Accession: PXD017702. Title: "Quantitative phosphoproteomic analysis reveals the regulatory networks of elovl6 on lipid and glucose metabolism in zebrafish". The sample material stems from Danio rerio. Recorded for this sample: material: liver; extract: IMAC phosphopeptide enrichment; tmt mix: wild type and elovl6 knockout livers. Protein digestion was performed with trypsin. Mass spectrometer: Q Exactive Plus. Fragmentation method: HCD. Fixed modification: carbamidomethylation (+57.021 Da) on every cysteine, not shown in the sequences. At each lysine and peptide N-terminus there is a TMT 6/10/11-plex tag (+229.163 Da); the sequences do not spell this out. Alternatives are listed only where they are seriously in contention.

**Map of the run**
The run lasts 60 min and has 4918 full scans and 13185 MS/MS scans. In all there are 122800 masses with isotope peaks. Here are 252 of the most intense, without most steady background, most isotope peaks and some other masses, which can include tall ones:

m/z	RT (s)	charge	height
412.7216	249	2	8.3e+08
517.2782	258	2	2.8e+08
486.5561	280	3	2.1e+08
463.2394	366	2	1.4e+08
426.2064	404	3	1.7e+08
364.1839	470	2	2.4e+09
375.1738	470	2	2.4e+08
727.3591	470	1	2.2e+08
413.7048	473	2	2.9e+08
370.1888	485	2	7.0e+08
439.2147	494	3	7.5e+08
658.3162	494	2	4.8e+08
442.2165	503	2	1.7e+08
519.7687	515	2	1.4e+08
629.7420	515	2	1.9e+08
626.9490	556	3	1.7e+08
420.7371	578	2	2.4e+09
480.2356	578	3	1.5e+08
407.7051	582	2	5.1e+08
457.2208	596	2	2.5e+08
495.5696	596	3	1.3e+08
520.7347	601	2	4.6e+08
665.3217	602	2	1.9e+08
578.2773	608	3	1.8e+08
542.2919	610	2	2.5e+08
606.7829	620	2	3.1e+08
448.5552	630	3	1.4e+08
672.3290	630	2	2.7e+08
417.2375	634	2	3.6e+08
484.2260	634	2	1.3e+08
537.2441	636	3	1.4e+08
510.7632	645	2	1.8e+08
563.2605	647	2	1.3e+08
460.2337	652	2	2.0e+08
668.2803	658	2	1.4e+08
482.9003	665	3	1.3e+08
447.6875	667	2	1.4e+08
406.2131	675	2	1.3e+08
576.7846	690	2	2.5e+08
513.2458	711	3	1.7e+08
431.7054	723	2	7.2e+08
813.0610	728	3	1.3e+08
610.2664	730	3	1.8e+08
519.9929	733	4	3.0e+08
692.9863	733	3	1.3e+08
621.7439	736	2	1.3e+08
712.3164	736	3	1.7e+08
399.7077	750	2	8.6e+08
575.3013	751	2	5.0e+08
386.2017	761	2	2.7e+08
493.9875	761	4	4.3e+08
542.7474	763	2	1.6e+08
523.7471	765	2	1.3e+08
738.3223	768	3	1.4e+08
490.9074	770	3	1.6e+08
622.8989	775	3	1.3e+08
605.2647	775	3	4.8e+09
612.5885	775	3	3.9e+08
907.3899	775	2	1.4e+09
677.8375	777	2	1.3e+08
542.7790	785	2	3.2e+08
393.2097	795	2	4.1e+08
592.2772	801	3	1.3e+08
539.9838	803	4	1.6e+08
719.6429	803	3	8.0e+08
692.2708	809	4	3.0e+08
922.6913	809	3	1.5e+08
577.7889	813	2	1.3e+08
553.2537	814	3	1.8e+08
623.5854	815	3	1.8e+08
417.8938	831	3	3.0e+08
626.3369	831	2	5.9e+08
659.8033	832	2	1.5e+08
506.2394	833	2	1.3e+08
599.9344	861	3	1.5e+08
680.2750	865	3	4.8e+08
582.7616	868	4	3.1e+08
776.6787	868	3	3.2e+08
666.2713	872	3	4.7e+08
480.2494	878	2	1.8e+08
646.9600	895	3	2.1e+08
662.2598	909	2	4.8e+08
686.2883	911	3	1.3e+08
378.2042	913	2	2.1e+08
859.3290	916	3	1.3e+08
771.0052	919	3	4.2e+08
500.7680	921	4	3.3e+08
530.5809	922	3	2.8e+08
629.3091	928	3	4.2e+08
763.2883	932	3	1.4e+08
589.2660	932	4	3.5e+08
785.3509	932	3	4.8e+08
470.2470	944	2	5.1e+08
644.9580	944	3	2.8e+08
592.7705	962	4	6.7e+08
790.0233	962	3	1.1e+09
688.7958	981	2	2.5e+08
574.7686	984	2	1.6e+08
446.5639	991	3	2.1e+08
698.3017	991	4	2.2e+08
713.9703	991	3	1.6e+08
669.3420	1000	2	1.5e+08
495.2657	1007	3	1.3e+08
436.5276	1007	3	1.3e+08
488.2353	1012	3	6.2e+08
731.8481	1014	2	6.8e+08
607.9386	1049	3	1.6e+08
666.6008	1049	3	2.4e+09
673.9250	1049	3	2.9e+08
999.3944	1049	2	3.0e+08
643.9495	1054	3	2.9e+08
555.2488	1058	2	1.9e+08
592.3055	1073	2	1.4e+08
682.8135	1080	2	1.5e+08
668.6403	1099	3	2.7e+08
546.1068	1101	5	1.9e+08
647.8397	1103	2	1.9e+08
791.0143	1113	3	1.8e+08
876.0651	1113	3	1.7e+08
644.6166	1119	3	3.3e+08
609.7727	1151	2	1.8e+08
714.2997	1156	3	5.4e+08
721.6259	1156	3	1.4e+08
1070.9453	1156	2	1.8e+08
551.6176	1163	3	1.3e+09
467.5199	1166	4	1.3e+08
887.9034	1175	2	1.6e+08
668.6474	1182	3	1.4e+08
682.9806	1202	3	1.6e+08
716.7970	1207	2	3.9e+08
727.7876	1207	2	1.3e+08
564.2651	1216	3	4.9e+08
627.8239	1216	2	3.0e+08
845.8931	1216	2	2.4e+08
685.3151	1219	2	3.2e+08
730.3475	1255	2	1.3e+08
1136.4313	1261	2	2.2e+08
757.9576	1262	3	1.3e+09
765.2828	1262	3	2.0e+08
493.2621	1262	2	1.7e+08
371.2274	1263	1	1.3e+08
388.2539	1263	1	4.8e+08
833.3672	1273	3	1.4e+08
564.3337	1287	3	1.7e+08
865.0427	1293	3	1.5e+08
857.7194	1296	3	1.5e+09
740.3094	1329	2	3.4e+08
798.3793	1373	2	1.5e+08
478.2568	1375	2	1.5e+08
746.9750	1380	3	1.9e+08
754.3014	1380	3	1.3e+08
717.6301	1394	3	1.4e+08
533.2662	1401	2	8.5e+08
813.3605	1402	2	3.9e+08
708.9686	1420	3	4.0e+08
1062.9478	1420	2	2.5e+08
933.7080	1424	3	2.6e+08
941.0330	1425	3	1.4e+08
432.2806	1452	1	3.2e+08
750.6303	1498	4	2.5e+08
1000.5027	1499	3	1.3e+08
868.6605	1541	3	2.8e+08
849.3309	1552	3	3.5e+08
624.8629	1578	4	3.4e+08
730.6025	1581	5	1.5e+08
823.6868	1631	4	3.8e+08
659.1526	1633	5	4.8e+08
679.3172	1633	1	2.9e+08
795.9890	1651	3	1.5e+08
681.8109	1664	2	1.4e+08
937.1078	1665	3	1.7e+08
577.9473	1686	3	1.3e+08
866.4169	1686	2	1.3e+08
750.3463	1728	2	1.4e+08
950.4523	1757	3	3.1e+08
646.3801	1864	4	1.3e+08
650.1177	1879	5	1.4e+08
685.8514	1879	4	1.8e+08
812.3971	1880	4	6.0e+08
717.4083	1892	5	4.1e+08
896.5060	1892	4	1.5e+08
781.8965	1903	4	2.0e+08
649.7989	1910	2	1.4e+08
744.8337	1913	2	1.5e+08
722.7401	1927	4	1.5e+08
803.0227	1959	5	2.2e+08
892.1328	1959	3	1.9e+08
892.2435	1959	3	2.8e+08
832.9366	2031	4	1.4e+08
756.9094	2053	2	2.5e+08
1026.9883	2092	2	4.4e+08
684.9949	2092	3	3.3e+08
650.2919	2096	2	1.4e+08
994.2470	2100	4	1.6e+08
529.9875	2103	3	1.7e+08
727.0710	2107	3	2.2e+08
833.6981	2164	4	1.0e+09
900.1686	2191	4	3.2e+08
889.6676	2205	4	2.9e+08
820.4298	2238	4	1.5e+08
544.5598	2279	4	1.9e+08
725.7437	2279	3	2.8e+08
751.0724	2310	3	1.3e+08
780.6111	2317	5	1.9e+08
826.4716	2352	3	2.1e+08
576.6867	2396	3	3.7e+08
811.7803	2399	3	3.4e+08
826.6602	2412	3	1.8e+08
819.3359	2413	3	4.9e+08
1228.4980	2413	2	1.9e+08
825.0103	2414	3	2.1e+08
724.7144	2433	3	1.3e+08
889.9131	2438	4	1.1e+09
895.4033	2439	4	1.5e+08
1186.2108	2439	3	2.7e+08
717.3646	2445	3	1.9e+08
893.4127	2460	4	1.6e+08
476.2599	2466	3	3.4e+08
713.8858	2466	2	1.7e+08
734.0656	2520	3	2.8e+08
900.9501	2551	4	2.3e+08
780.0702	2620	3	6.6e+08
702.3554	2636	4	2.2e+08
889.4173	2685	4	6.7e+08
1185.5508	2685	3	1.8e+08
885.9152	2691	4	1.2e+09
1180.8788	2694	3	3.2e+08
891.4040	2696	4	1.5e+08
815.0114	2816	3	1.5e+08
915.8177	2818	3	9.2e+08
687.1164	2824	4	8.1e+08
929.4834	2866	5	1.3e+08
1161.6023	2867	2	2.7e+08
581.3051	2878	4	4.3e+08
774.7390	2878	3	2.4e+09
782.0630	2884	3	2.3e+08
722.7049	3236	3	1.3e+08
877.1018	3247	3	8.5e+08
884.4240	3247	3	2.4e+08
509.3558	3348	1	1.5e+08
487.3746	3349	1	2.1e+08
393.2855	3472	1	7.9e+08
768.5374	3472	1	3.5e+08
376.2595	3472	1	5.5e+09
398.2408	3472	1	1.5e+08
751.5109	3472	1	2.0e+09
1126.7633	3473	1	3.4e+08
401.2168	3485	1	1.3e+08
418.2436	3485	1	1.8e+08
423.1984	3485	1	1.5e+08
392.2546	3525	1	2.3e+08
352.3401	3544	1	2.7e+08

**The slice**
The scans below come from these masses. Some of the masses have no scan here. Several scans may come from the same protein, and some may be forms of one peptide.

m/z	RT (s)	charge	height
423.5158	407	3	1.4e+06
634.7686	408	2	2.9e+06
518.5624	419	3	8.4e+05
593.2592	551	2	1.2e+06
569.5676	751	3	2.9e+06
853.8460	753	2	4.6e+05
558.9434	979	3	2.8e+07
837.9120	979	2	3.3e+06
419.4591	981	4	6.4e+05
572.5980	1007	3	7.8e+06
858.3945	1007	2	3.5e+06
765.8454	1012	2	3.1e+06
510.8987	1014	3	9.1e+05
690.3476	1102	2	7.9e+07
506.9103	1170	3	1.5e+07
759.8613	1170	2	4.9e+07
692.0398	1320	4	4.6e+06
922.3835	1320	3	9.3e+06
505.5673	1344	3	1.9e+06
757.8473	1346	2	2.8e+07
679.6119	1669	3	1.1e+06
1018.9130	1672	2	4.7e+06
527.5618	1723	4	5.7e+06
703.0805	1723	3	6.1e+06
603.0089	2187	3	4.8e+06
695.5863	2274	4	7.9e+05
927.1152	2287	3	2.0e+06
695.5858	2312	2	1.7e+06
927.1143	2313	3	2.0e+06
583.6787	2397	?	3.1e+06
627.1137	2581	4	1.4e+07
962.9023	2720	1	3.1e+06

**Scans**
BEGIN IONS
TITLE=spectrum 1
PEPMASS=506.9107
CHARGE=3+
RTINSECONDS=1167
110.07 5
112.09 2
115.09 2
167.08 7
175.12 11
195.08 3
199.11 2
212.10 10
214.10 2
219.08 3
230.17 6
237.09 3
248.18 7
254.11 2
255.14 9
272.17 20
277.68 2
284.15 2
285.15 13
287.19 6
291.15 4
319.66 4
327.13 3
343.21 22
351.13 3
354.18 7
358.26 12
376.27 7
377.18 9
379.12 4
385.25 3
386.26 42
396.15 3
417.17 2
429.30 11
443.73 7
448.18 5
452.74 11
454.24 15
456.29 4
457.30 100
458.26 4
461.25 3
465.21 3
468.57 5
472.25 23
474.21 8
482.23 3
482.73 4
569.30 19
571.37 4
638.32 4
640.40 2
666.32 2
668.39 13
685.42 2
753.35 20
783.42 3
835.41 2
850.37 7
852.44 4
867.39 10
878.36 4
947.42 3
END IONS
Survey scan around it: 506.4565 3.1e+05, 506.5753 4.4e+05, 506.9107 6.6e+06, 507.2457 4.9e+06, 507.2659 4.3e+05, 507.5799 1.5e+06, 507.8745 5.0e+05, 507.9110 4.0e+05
Top candidate: GVAPNDS[Phospho]PEAPR 0.99
Labelled peaks: y1 175.12 | y2 272.17 | y3 343.21 | y4 472.25 | y5 569.30 | y5^2 285.15 | b1 287.19 | b2 386.26 | b3 457.30 | b5 668.39 | b6 783.42 | y2-17 255.14 | y4-18 454.24 | y6-98 638.32 | y6-98^2 319.66 | y7-98 753.35 | y7-98^2 377.18 | y8-98 867.39 | y9-98^2 482.73 | b7-98 852.44 | a2 358.26 | a3 429.30 | a5 640.40 | PN internal 212.10 | PND internal 327.13 | immonium R-17 112.09 | whole tag 230.17

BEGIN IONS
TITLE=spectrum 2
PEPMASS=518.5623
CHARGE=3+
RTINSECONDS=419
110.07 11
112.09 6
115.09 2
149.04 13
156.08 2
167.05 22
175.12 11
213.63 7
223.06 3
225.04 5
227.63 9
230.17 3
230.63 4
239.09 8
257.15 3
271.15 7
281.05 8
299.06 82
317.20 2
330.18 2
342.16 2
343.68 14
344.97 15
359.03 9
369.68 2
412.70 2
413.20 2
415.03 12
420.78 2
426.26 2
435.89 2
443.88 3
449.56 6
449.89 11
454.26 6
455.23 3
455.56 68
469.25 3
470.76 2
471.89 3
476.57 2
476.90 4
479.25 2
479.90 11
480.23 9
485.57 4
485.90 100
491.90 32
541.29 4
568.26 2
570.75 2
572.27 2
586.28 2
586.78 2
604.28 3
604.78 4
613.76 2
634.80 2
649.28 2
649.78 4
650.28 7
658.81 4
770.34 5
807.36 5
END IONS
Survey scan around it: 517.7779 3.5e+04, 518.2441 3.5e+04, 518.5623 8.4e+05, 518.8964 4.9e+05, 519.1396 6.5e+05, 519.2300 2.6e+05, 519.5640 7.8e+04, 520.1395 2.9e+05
Top candidate: SHSCS[Phospho]PERER 0.98
Labelled peaks: y1 175.12 | y3^2 230.63 | y5^2 343.68 | b1 317.20 | b2 454.26 | b2^2 227.63 | b3 541.29 | b3^2 271.15 | y4-17 572.27 | b4-18^2 342.16 | b5-98 770.34 | a2 426.26 | p-98^3 485.90 | immonium H 110.07 | immonium R-17 112.09 | whole tag 230.17

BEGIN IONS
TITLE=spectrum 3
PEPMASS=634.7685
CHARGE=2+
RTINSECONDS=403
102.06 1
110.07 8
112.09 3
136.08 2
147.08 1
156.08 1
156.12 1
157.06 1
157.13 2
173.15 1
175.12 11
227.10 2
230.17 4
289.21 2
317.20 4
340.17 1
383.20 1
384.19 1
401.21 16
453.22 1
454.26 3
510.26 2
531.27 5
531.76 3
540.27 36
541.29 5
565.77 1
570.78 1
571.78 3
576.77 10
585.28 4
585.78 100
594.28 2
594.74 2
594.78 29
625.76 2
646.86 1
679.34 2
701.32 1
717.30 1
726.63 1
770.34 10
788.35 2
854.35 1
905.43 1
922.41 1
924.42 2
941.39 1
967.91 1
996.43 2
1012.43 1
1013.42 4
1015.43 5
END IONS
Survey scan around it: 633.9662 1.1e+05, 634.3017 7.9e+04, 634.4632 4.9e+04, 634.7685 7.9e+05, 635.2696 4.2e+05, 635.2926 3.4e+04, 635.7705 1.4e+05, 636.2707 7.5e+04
Relative to scan 2, this peptide measures about 285.14 Da lighter. The peaks in common include that scan's b1, b2, b3 and y1.
Top candidate: SHSCS[Phospho]PER 0.99
Labelled peaks: y1 175.12 | y3 401.21 | b1 317.20 | b2 454.26 | b3 541.29 | b4 701.32 | y3-18 383.20 | y3-17 384.19 | y6-98 717.30 | y7-98 854.35 | b5-98 770.34 | b7-98 996.43 | a1 289.21 | p-98^2 585.78 | p-18^2 625.76 | PE internal 227.10 | immonium E 102.06 | immonium H 110.07 | immonium R-17 112.09 | whole tag 230.17

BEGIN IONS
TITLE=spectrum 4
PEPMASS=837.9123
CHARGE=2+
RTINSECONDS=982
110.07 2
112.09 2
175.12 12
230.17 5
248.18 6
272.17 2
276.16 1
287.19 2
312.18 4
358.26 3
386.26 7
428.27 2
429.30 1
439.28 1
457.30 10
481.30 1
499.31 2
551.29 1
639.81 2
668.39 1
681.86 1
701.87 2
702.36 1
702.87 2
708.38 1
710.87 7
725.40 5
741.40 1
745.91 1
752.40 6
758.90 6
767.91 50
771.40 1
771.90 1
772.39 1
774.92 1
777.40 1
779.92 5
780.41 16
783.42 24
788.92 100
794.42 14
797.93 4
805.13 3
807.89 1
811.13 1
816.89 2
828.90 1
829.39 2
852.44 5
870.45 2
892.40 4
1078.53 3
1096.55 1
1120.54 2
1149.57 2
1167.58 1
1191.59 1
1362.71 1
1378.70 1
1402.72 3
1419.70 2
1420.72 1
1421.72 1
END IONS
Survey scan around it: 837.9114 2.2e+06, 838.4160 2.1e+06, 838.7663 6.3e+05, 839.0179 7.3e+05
Compared with scan 1, this peptide measures about 156.10 Da heavier. The peaks in common include scan 1's b1, b2, b3, b5, b6 and y1. Shifted by that mass: scan 1's y2 to 428.27 (y3 here), y3 to 499.31 (y4 here), y5 to 725.40 (y6 here).
Top candidate: GVAPNDS[Phospho]PEAPRR 0.99
Labelled peaks: y1 175.12 | y3 428.27 | y4 499.31 | y6 725.40 | y7 892.40 | b1 287.19 | b2 386.26 | b3 457.30 | b5 668.39 | b6 783.42 | y4-18 481.30 | y6-17 708.38 | y7-98 794.42 | y10-98 1120.54 | y11-98 1191.59 | b7-98 852.44 | b9-98 1078.53 | b10-98 1149.57 | b12-98 1402.72 | b12-98^2 701.87 | a2 358.26 | a3 429.30 | p-98^2 788.92 | p-18^2 828.90 | p-17^2 829.39 | PEAPR internal 551.29 | immonium R-17 112.09 | whole tag 230.17

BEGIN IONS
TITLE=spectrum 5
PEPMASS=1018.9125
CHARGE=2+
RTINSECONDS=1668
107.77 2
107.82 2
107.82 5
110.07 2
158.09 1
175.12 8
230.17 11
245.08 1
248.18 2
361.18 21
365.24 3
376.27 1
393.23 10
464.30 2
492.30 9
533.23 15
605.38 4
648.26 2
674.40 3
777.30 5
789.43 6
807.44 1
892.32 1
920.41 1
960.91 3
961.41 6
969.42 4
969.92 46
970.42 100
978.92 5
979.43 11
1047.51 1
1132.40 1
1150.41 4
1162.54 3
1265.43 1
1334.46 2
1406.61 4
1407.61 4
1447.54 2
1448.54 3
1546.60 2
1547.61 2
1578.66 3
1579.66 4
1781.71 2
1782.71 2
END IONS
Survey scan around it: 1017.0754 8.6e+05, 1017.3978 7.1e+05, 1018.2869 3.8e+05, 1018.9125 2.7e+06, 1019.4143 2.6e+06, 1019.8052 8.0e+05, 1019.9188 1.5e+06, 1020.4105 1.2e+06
Top candidate: YVIS[Phospho]DEEDEDGDGER 0.99
Labelled peaks: y1 175.12 | y3 361.18 | y5 533.23 | y6 648.26 | y7 777.30 | y8 892.32 | y10 1150.41 | y11 1265.43 | b1 393.23 | b2 492.30 | b3 605.38 | y1-17 158.09 | y10-18 1132.40 | y12-98 1334.46 | y13-98 1447.54 | y14-98 1546.60 | b4-98 674.40 | b5-98 789.43 | b7-98 1047.51 | b8-98 1162.54 | b10-98 1406.61 | b12-98 1578.66 | a1 365.24 | a2 464.30 | p-98^2 969.92 | DE internal 245.08 | whole tag 230.17 | p-98^2 13C 970.42 | b10-98 13C 1407.61 | y13-98 13C 1448.54 | y14-98 13C 1547.61 | b12-98 13C 1579.66

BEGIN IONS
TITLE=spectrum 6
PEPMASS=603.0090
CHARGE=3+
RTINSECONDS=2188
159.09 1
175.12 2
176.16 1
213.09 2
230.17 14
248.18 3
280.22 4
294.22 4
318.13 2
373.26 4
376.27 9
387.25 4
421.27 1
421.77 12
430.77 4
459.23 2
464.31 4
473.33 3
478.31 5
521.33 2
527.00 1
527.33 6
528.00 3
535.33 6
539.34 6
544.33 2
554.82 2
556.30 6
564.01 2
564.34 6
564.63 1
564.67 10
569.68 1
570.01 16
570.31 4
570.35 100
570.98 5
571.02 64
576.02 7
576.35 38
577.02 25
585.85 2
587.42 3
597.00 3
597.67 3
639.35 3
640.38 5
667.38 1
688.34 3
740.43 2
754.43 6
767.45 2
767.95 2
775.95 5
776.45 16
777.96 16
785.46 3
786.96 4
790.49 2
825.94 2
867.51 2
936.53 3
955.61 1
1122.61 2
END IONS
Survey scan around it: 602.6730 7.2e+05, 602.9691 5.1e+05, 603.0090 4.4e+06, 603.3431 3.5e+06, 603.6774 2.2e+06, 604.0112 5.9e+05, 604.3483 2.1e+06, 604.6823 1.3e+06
Top candidate: KWS[Phospho]INTYK 0.99
Labelled peaks: y1 376.27 | y2 539.34 | y3 640.38 | y4 754.43 | y5 867.51 | b1 587.42 | b1^2 294.22 | b2^2 387.25 | y2-18 521.33 | y6-98 936.53 | y7-98 1122.61 | b3-98^2 421.77 | b4-98 955.61 | b4-98^2 478.31 | b5-98^2 535.33 | b6-98^2 585.85 | b7-98^2 667.38 | p-98^3 570.35 | p-18^3 597.00 | immonium W 159.09 | whole tag 230.17

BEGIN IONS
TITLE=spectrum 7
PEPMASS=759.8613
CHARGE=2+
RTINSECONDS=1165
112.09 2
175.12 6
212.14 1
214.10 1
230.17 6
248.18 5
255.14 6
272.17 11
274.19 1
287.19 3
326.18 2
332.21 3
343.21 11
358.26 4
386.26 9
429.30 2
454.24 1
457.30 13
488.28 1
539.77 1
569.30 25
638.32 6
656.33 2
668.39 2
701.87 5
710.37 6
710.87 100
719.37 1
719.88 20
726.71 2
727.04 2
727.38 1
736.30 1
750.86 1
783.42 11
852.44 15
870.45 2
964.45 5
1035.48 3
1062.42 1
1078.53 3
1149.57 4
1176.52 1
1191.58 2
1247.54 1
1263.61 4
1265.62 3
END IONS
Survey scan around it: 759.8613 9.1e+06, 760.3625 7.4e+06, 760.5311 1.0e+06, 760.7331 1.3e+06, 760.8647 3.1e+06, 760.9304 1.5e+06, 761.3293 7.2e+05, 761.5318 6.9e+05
The same neutral mass as scan 1, in a different charge state and at about the same time. Shared peaks include scan 1's b2, b3, b5, b6, y1, y2, y3 and y5.
Top candidate: GVAPNDS[Phospho]PEAPR 0.99
Labelled peaks: y1 175.12 | y2 272.17 | y3 343.21 | y5 569.30 | y6 736.30 | y9 1062.42 | b1 287.19 | b2 386.26 | b3 457.30 | b5 668.39 | b6 783.42 | b9 1176.52 | b10 1247.54 | y2-17 255.14 | y3-17 326.18 | y4-18 454.24 | y6-98 638.32 | y9-98 964.45 | y10-98 1035.48 | b7-98 852.44 | b9-98 1078.53 | b10-98 1149.57 | a2 358.26 | a3 429.30 | p-98^2 710.87 | p-18^2 750.86 | immonium R-17 112.09 | whole tag 230.17

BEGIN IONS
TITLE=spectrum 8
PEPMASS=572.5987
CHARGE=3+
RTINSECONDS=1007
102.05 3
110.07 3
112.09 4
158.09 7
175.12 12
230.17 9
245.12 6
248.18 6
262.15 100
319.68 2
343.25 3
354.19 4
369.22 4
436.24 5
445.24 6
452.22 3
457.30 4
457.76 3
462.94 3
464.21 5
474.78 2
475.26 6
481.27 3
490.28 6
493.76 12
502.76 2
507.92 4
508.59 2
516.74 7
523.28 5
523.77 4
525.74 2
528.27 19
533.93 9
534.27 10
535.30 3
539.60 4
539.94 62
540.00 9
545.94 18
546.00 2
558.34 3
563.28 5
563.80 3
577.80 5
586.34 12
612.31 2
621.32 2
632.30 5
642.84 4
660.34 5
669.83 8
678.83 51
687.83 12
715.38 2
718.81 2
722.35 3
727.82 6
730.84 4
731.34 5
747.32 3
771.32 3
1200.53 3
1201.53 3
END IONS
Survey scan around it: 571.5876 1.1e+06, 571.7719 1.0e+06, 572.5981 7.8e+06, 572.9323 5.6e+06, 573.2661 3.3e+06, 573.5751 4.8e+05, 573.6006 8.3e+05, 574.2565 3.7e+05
Top candidate: LNEERDS[Phospho]VSDSR 0.99
Labelled peaks: y1 175.12 | y2 262.15 | y4 464.21 | y5 563.28 | b1 343.25 | b2 457.30 | b3 586.34 | b4 715.38 | b5^2 436.24 | b6^2 493.76 | b10^2 727.82 | y1-17 158.09 | y2-17 245.12 | y6-98 632.30 | y7-98 747.32 | y8-98^2 452.22 | y9-98^2 516.74 | b7-98^2 528.27 | b8-98^2 577.80 | b9-98^2 621.32 | b10-98^2 678.83 | b10-18^2 718.81 | b11-98^2 722.35 | a3 558.34 | p-98^3 539.94 | immonium E 102.05 | immonium R-17 112.09 | whole tag 230.17

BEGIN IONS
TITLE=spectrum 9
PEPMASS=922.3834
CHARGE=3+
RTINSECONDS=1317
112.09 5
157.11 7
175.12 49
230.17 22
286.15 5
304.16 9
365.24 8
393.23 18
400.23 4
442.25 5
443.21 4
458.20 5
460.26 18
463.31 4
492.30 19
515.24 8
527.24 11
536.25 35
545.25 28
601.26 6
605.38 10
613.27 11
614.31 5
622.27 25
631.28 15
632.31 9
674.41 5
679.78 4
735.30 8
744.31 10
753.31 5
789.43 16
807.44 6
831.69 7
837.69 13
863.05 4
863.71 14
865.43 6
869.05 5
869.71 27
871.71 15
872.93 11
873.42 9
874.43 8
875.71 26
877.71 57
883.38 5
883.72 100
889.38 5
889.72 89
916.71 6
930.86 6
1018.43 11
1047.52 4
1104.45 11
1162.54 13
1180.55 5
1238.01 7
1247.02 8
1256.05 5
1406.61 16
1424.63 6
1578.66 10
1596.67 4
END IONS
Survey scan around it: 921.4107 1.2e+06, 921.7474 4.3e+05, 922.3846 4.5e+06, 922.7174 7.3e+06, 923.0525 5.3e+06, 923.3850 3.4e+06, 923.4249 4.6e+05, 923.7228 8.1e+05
Compared with scan 5, the neutral mass is about 728.32 Da heavier. The peaks in common include that scan's b1, b2, b3 and y1.
Top candidate: YVIS[Phospho]DEEDEDGDGERDGDRER 0.99
Labelled peaks: y1 175.12 | y2 304.16 | y3 460.26 | y5 632.31 | y9^2 545.25 | y11^2 631.28 | y13^2 753.31 | b1 393.23 | b2 492.30 | b3 605.38 | y1-18 157.11 | y2-18 286.15 | y3-18 442.25 | y7-18^2 443.21 | y9-18^2 536.25 | y11-18^2 622.27 | y12-18^2 679.78 | y13-18^2 744.31 | y16-18^2 930.86 | b4-98 674.41 | b5-98 789.43 | b7-98 1047.52 | b8-98 1162.54 | b10-98 1406.61 | b12-98 1578.66 | b16-98^2 1018.43 | b18-98^2 1104.45 | b20-98^2 1247.02 | a1 365.24 | p-98^3 889.72 | p-17^3 916.71 | DGER internal 458.20 | immonium R-17 112.09 | whole tag 230.17

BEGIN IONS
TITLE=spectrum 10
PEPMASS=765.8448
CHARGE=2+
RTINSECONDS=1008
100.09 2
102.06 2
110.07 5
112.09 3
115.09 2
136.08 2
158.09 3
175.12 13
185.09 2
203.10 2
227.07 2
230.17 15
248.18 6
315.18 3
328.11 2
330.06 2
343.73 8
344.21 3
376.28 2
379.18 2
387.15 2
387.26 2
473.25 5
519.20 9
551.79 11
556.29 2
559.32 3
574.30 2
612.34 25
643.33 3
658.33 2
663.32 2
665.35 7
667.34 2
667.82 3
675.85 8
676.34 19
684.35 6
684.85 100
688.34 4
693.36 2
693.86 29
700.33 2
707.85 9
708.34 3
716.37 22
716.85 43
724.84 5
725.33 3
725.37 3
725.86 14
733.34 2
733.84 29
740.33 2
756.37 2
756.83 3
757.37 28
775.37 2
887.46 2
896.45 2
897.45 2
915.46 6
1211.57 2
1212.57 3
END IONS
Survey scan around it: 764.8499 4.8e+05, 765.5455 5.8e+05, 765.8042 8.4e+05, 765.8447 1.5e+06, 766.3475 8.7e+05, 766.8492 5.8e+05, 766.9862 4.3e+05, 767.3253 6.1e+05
Top candidate: NETNS[Phospho]PSLGM[Oxidation]R 0.98
Labelled peaks: y1 175.12 | y3 379.18 | y6 676.34 | b1 344.21 | b2 473.25 | b3 574.30 | b4 688.34 | y1-17 158.09 | y3-64 315.18 | y6-64 612.34 | y6-18 658.33 | b3-18 556.29 | b5-98 757.37 | p-98^2 716.85 | p-64^2 733.84 | p-18^2 756.83 | immonium E 102.06 | immonium R-17 112.09 | whole tag 230.17

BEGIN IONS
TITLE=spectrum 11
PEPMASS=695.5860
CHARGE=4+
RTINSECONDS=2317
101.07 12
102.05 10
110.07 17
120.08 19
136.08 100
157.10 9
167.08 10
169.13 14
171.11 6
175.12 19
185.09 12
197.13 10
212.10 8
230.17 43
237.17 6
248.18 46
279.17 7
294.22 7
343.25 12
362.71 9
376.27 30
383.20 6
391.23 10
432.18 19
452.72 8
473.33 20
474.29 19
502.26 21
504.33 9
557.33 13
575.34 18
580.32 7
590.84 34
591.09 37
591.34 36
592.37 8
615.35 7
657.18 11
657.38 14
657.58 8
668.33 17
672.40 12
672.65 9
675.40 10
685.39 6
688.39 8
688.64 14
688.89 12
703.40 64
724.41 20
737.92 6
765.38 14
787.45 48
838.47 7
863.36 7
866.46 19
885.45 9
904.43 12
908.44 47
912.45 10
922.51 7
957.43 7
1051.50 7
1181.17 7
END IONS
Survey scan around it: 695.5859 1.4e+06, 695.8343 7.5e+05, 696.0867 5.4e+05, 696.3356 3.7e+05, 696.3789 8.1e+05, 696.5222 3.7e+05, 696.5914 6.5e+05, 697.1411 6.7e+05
Top candidate: LMTQYPSSCKDFPPS[Phospho]PTER 0.99
Labelled peaks: y1 175.12 | y4 502.26 | y7 863.36 | y7^2 432.18 | y14^2 957.43 | b1 343.25 | b2 474.29 | b3 575.34 | b4 703.40 | b5 866.46 | b11^2 885.45 | y6-98 668.33 | y7-98 765.38 | y7-98^2 383.20 | y8-98 912.45 | y14-98^2 908.44 | b3-18 557.33 | b4-18 685.39 | a4 675.40 | a5 838.47 | PS-28 internal 157.10 | PS-18 internal 167.08 | PS internal 185.09 | PSSCKD internal 904.43 | immonium Q 101.07 | immonium E 102.05 | immonium F 120.08 | immonium Y 136.08 | whole tag 230.17

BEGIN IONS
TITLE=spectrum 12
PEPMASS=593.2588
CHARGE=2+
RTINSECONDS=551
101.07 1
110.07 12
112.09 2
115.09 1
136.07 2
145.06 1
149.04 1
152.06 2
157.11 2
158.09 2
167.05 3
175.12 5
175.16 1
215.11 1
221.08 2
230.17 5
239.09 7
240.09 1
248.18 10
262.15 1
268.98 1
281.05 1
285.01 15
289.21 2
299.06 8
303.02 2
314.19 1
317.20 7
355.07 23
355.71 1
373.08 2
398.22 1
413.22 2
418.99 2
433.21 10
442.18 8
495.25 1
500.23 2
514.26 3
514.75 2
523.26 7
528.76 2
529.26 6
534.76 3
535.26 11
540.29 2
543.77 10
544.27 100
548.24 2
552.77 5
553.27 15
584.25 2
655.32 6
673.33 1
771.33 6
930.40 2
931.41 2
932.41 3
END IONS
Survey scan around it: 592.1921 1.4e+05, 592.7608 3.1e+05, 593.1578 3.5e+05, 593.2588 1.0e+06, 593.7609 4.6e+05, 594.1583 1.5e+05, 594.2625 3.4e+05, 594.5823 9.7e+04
Top candidate: SPGS[Phospho]DGGSGR 0.70; alternatively anything else 0.30
Labelled peaks: y1 175.12 | y5 433.21 | y6 548.24 | b1 317.20 | y1-18 157.11 | y1-17 158.09 | y2-17 215.11 | y9-98 771.33 | b4-98 540.29 | b5-98 655.32 | a1 289.21 | p-98^2 544.27 | p-18^2 584.25 | GS internal 145.06 | immonium R-17 112.09 | whole tag 230.17

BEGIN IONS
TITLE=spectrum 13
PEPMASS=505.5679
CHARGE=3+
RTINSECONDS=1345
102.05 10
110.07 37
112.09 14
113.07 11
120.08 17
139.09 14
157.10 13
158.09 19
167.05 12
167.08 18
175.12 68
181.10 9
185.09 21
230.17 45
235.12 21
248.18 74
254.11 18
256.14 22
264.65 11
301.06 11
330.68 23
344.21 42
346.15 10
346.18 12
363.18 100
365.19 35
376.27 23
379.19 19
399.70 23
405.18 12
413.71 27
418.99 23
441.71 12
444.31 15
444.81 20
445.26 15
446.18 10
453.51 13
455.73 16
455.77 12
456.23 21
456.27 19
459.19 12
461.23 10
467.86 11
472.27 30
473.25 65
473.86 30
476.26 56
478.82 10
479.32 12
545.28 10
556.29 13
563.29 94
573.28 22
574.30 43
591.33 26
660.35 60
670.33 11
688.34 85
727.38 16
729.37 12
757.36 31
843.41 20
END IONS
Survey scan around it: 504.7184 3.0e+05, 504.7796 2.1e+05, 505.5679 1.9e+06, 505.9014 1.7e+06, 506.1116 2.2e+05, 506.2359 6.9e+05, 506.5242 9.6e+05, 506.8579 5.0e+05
Compared with scan 10, this peptide measures about 15.99 Da lighter. Shared peaks include that scan's b1, b2, b3, b4 and y1. Moved by the same mass: that scan's y3 to 363.18, y6 to 660.35.
Top candidate: NETNS[Phospho]PSLGMR 0.99
Labelled peaks: y1 175.12 | y3 363.18 | y4 476.26 | y5 563.29 | y6 660.35 | y6^2 330.68 | b1 344.21 | b2 473.25 | b3 574.30 | b4 688.34 | y1-17 158.09 | y3-17 346.15 | y5-18 545.28 | y7-98 729.37 | y7-98^2 365.19 | y8-98 843.41 | b2-17 456.23 | b3-18 556.29 | b4-18 670.33 | b5-98 757.36 | a2 445.26 | PS-28 internal 157.10 | PS-18 internal 167.08 | PS internal 185.09 | immonium E 102.05 | immonium R-17 112.09 | whole tag 230.17

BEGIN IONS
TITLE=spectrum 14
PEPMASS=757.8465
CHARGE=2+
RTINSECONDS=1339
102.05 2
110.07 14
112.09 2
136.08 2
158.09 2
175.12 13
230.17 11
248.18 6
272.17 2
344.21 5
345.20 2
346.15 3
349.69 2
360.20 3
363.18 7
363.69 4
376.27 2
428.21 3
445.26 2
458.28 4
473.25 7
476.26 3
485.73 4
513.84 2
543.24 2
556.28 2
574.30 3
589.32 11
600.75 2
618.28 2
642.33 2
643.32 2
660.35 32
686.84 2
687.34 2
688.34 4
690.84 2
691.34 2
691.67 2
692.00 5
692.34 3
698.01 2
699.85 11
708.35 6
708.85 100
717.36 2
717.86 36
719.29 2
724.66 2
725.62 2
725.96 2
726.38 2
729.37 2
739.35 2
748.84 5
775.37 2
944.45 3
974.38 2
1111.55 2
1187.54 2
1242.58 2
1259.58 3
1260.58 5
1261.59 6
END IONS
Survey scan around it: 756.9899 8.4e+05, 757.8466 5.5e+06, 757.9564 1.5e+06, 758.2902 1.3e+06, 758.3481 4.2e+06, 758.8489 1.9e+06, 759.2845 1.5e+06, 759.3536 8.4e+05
Same neutral mass as scan 13, in a different charge state and at about the same time. Shared peaks include scan 13's b1, b2, b3, b4, y1, y3, y4 and y6.
Top candidate: NETNS[Phospho]PSLGMR 0.98
Labelled peaks: y1 175.12 | y3 363.18 | y4 476.26 | y6 660.35 | b1 344.21 | b2 473.25 | b3 574.30 | b4 688.34 | y1-17 158.09 | y3-17 346.15 | y6-18 642.33 | y6-17 643.32 | y7-98 729.37 | y9-98 944.45 | b9-98 1111.55 | a2 445.26 | p-98^2 708.85 | p-18^2 748.84 | immonium E 102.05 | immonium R-17 112.09 | whole tag 230.17

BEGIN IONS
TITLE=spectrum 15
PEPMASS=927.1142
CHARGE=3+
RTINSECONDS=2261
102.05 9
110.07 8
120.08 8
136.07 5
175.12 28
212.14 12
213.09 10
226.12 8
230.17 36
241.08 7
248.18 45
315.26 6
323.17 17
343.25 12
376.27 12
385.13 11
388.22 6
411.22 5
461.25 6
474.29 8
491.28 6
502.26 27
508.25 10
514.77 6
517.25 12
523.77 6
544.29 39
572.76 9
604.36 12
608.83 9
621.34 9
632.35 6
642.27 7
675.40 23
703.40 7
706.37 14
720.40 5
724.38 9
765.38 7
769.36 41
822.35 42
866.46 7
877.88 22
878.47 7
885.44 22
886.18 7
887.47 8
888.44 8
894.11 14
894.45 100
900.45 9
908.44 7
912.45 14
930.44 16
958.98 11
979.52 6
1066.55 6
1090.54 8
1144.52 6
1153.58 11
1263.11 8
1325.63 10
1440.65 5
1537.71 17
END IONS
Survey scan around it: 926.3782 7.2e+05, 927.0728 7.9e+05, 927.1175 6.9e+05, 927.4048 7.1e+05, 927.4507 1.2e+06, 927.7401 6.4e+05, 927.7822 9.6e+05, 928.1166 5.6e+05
The same neutral mass as scan 11, at another charge. Shared peaks include that scan's b1, b2, b4, b5, b11^2, y1 and y4.
Top candidate: LMTQYPSSCKDFPPS[Phospho]PTER 0.90
Labelled peaks: y1 175.12 | y4 502.26 | b1 343.25 | b2 474.29 | b4 703.40 | b5 866.46 | b11^2 885.44 | b12^2 958.98 | y7-98 765.38 | y8-98 912.45 | y14-98^2 908.44 | y17-18^2 1144.52 | b15-98^2 1090.54 | a1 315.26 | a4 675.40 | p-98^3 894.45 | immonium E 102.05 | immonium F 120.08 | immonium Y 136.07 | whole tag 230.17

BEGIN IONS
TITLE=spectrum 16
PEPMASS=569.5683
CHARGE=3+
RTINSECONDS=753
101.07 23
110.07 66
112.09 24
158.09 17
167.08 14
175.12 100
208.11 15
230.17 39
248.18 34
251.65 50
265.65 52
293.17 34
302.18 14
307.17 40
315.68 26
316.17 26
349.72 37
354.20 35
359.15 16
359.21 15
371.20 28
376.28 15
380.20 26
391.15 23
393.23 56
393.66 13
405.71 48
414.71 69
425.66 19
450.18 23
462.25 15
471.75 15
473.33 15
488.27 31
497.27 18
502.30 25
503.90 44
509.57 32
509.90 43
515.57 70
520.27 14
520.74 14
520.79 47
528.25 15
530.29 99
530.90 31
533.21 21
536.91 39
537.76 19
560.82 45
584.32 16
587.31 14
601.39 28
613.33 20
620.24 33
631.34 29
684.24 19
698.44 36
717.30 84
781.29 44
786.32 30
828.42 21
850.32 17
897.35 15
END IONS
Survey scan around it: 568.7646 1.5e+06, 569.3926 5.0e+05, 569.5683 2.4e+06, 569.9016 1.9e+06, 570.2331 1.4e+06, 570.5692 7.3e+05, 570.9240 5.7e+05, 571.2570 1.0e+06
Top candidate: YHTQS[Phospho]PSM[Oxidation]CDR 0.99
Labelled peaks: y1 175.12 | y3 450.18 | y5 684.24 | y6 781.29 | y6^2 391.15 | b1 393.23 | b2 530.29 | b2^2 265.65 | b3 631.34 | b3^2 316.17 | b4^2 380.20 | y1-17 158.09 | y4-64 533.21 | y5-64 620.24 | y6-64 717.30 | y6-64^2 359.15 | y7-98 850.32 | y7-98^2 425.66 | b3-18 613.33 | b3-18^2 307.17 | b4-18^2 371.20 | b5-98 828.42 | b5-98^2 414.71 | a2 502.30 | p-98^3 536.91 | immonium Q 101.07 | immonium H 110.07 | immonium R-17 112.09 | whole tag 230.17

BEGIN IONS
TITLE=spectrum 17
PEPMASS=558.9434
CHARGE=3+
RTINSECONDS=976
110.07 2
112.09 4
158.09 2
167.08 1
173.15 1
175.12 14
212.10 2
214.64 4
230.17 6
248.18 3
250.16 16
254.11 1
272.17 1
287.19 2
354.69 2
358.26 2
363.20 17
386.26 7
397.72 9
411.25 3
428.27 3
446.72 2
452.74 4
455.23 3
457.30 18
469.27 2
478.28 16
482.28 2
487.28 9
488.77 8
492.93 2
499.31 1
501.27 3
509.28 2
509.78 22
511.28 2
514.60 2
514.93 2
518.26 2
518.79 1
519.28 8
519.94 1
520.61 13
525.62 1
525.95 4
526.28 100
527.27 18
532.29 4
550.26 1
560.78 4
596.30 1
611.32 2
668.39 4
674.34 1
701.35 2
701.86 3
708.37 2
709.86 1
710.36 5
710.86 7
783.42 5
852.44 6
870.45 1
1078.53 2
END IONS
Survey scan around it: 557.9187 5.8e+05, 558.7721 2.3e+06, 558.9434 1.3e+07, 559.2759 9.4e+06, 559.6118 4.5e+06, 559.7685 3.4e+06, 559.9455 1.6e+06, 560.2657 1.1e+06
Same neutral mass as scan 4, at another charge and at about the same time. Shared peaks include that scan's b1, b2, b3, b5, b6, y1, y3 and y4.
Top candidate: GVAPNDS[Phospho]PEAPRR 0.99
Labelled peaks: y1 175.12 | y3 428.27 | y3^2 214.64 | y4 499.31 | y4^2 250.16 | y6^2 363.20 | b1 287.19 | b2 386.26 | b3 457.30 | b5 668.39 | b6 783.42 | y1-17 158.09 | y3-17 411.25 | y4-17 482.28 | y5-17 611.32 | y6-17 708.37 | y6-17^2 354.69 | y7-98^2 397.72 | y8-98^2 455.23 | y10-98^2 560.78 | y11-98^2 596.30 | b7-98 852.44 | b9-98 1078.53 | b12-98^2 701.86 | a2 358.26 | p-98^3 526.28 | PN internal 212.10 | immonium R-17 112.09 | whole tag 230.17

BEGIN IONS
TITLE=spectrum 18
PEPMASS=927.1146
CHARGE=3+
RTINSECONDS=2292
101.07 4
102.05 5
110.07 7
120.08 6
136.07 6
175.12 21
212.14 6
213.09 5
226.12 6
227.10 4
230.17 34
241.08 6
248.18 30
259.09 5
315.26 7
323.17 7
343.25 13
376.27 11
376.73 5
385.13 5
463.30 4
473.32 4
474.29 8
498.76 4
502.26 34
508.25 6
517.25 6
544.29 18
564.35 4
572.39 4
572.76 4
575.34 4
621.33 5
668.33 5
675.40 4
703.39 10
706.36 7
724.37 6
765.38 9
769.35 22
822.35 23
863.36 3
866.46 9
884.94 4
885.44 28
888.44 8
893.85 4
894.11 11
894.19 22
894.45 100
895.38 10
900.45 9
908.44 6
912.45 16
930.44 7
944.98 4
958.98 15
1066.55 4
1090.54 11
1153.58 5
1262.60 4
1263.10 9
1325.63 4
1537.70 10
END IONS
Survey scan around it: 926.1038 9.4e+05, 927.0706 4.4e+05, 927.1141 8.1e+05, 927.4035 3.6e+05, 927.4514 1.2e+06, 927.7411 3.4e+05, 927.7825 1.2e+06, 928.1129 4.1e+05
Same precursor as scan 15. The peaks in common include that scan's b1, b2, b4, b5, b11^2, b12^2, y1 and y4.
Top candidate: LMTQYPSSCKDFPPS[Phospho]PTER 0.99
Labelled peaks: y1 175.12 | y4 502.26 | y7 863.36 | b1 343.25 | b2 474.29 | b3 575.34 | b4 703.39 | b5 866.46 | b11^2 885.44 | b12^2 958.98 | y6-98 668.33 | y7-98 765.38 | y8-98 912.45 | y14-98^2 908.44 | b15-98^2 1090.54 | a1 315.26 | a4 675.40 | p-98^3 894.45 | immonium Q 101.07 | immonium E 102.05 | immonium F 120.08 | immonium Y 136.07 | whole tag 230.17

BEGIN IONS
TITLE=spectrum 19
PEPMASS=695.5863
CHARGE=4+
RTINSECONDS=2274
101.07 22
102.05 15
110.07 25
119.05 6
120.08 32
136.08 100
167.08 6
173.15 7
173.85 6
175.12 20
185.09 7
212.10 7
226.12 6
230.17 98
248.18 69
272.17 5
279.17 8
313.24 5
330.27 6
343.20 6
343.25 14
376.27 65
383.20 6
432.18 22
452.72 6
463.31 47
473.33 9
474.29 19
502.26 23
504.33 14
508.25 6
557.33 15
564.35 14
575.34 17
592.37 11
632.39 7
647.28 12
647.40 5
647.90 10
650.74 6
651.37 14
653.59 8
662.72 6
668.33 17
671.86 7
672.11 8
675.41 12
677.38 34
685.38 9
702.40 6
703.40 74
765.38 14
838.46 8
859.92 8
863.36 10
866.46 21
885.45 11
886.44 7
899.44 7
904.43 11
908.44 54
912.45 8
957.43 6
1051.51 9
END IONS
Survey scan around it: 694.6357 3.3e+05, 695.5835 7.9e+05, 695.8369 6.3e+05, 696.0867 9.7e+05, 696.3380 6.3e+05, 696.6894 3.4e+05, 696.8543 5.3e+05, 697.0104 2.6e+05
The same precursor as scan 11. Shared peaks include scan 11's b4, b5, b11^2, y1, y4, y7, y7^2 and y14^2.
Top candidate: LMTQYPSSCKDFPPS[Phospho]PTER 0.99
Labelled peaks: y1 175.12 | y4 502.26 | y7 863.36 | y7^2 432.18 | y14^2 957.43 | b1 343.25 | b2 474.29 | b3 575.34 | b4 703.40 | b5 866.46 | b11^2 885.45 | y6-98 668.33 | y7-98 765.38 | y7-98^2 383.20 | y8-98 912.45 | y13-98^2 859.92 | y14-98^2 908.44 | b3-18 557.33 | b4-18 685.38 | a4 675.41 | a5 838.46 | PS-18 internal 167.08 | PS internal 185.09 | immonium Q 101.07 | immonium E 102.05 | immonium F 120.08 | immonium Y 136.08 | whole tag 230.17

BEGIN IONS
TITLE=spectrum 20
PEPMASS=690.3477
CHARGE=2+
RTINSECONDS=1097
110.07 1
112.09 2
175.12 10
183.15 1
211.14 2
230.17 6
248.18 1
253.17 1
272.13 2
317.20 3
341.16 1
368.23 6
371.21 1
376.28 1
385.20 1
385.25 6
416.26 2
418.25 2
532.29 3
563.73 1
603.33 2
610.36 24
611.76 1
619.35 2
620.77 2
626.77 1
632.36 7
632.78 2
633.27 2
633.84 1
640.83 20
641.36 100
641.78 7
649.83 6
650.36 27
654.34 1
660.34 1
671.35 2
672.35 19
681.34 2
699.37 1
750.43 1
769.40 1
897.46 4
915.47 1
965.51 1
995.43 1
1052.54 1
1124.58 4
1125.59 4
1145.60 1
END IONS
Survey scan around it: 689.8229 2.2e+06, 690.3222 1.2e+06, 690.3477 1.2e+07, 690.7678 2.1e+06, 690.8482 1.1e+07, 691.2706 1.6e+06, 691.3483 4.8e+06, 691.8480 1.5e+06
Top candidate: STNAS[Phospho]PQPIR 0.99
Labelled peaks: y1 175.12 | y3 385.25 | y5 610.36 | b1 317.20 | b2 418.25 | b3 532.29 | b4 603.33 | b7 995.43 | y3-17 368.23 | y7-98 750.43 | y9-98 965.51 | b5-98 672.35 | b6-98 769.40 | b7-98 897.46 | p-98^2 641.36 | p-18^2 681.34 | PI-28 internal 183.15 | PI internal 211.14 | immonium R-17 112.09 | whole tag 230.17

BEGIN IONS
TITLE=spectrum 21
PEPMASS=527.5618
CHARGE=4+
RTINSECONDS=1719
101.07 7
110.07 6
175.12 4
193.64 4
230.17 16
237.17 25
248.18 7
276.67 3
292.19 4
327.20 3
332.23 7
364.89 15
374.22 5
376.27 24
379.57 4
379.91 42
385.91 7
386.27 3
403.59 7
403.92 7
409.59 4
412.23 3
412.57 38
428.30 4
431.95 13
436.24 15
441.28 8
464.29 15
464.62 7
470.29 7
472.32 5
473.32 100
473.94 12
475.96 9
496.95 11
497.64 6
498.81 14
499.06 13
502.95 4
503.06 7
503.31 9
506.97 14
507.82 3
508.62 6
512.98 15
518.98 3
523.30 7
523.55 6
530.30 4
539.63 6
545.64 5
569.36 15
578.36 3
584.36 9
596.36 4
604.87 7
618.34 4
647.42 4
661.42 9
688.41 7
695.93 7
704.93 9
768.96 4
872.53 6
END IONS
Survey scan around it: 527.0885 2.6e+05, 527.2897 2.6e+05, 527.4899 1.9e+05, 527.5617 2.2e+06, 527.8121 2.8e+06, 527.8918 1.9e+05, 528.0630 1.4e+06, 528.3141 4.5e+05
Top candidate: RPS[Phospho]KIDALSQPK 0.99
Labelled peaks: y1 376.27 | y2 473.32 | y2^2 237.17 | y4 688.41 | y6 872.53 | b1 386.27 | b1^2 193.64 | b5^3 374.22 | b6^2 618.34 | b6^3 412.57 | b7^3 436.24 | b8^3 473.94 | b9^3 502.95 | b10^3 545.64 | y3-17 584.36 | b3-98^2 276.67 | b6-98^2 569.36 | b7-98^2 604.87 | b8-98^2 661.42 | b9-98^2 704.93 | b10-98^2 768.96 | p-98^4 503.06 | p-17^4 523.30 | immonium Q 101.07 | whole tag 230.17 | p-98^4 13C 503.31 | p-17^4 13C 523.55

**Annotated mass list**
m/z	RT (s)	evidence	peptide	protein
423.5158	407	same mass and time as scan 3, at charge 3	SHSCS[Phospho]PER	brpf3b
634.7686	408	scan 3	SHSCS[Phospho]PER	brpf3b
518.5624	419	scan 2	SHSCS[Phospho]PERER	brpf3b
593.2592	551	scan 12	SPGS[Phospho]DGGSGR (uncertain)	nbeal1, if the peptide is right
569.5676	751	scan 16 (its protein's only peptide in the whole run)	YHTQS[Phospho]PSM[Oxidation]CDR	foxf1 (rests on one peptide)
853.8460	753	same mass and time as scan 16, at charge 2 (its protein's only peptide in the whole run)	YHTQS[Phospho]PSM[Oxidation]CDR	foxf1 (rests on one peptide)
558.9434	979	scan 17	GVAPNDS[Phospho]PEAPRR	ankib1b
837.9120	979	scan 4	GVAPNDS[Phospho]PEAPRR	ankib1b
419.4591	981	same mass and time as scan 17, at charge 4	GVAPNDS[Phospho]PEAPRR	ankib1b
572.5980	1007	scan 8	LNEERDS[Phospho]VSDSR	nbeal1
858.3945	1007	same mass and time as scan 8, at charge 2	LNEERDS[Phospho]VSDSR	nbeal1
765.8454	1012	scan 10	NETNS[Phospho]PSLGM[Oxidation]R	ddhd2
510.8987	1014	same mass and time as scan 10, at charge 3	NETNS[Phospho]PSLGM[Oxidation]R	ddhd2
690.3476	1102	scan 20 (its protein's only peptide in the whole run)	STNAS[Phospho]PQPIR	sorbs1 (rests on one peptide)
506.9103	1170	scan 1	GVAPNDS[Phospho]PEAPR	ankib1b
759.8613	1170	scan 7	GVAPNDS[Phospho]PEAPR	ankib1b
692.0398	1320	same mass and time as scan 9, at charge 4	YVIS[Phospho]DEEDEDGDGERDGDRER	leo1
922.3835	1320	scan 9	YVIS[Phospho]DEEDEDGDGERDGDRER	leo1
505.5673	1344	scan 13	NETNS[Phospho]PSLGMR	ddhd2
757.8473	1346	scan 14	NETNS[Phospho]PSLGMR	ddhd2
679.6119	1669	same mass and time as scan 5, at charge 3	YVIS[Phospho]DEEDEDGDGER	leo1
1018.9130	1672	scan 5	YVIS[Phospho]DEEDEDGDGER	leo1
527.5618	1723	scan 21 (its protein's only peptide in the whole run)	RPS[Phospho]KIDALSQPK	arhgef12b (rests on one peptide)
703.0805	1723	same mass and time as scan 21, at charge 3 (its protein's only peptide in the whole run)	RPS[Phospho]KIDALSQPK	arhgef12b (rests on one peptide)
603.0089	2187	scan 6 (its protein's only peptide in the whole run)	KWS[Phospho]INTYK	arfip1 (rests on one peptide)
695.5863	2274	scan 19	LMTQYPSSCKDFPPS[Phospho]PTER	ddhd2
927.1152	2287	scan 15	LMTQYPSSCKDFPPS[Phospho]PTER	ddhd2
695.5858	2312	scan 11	LMTQYPSSCKDFPPS[Phospho]PTER	ddhd2
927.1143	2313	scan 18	LMTQYPSSCKDFPPS[Phospho]PTER	ddhd2
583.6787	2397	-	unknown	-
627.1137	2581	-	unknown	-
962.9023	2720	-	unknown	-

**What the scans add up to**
- Scans 1, 4, 7 and 17: 2 peptides of Ankyrin repeat and IBR domain-containing protein 1 (ankib1b, A0AB32TBI7). These scans cover residues 732-744 of its 1099 residues.
- Scans 2 and 3: 2 peptides of Bromodomain and PHD finger-containing protein 3 (brpf3b, F6P390). These scans cover residues 1004-1013 of its 1222 residues.
- Scans 5 and 9: 2 peptides of RNA polymerase-associated protein LEO1 (leo1, Q6NYV9). These scans cover residues 636-656 of its 696 residues.
- Scans 10, 11, 13, 14, 15, 18 and 19: 2 peptides of Triacylglycerol hydrolase DDHD2 (ddhd2, A0AC58GLX6). These scans cover residues 140-158 and 430-440 of its 670 residues.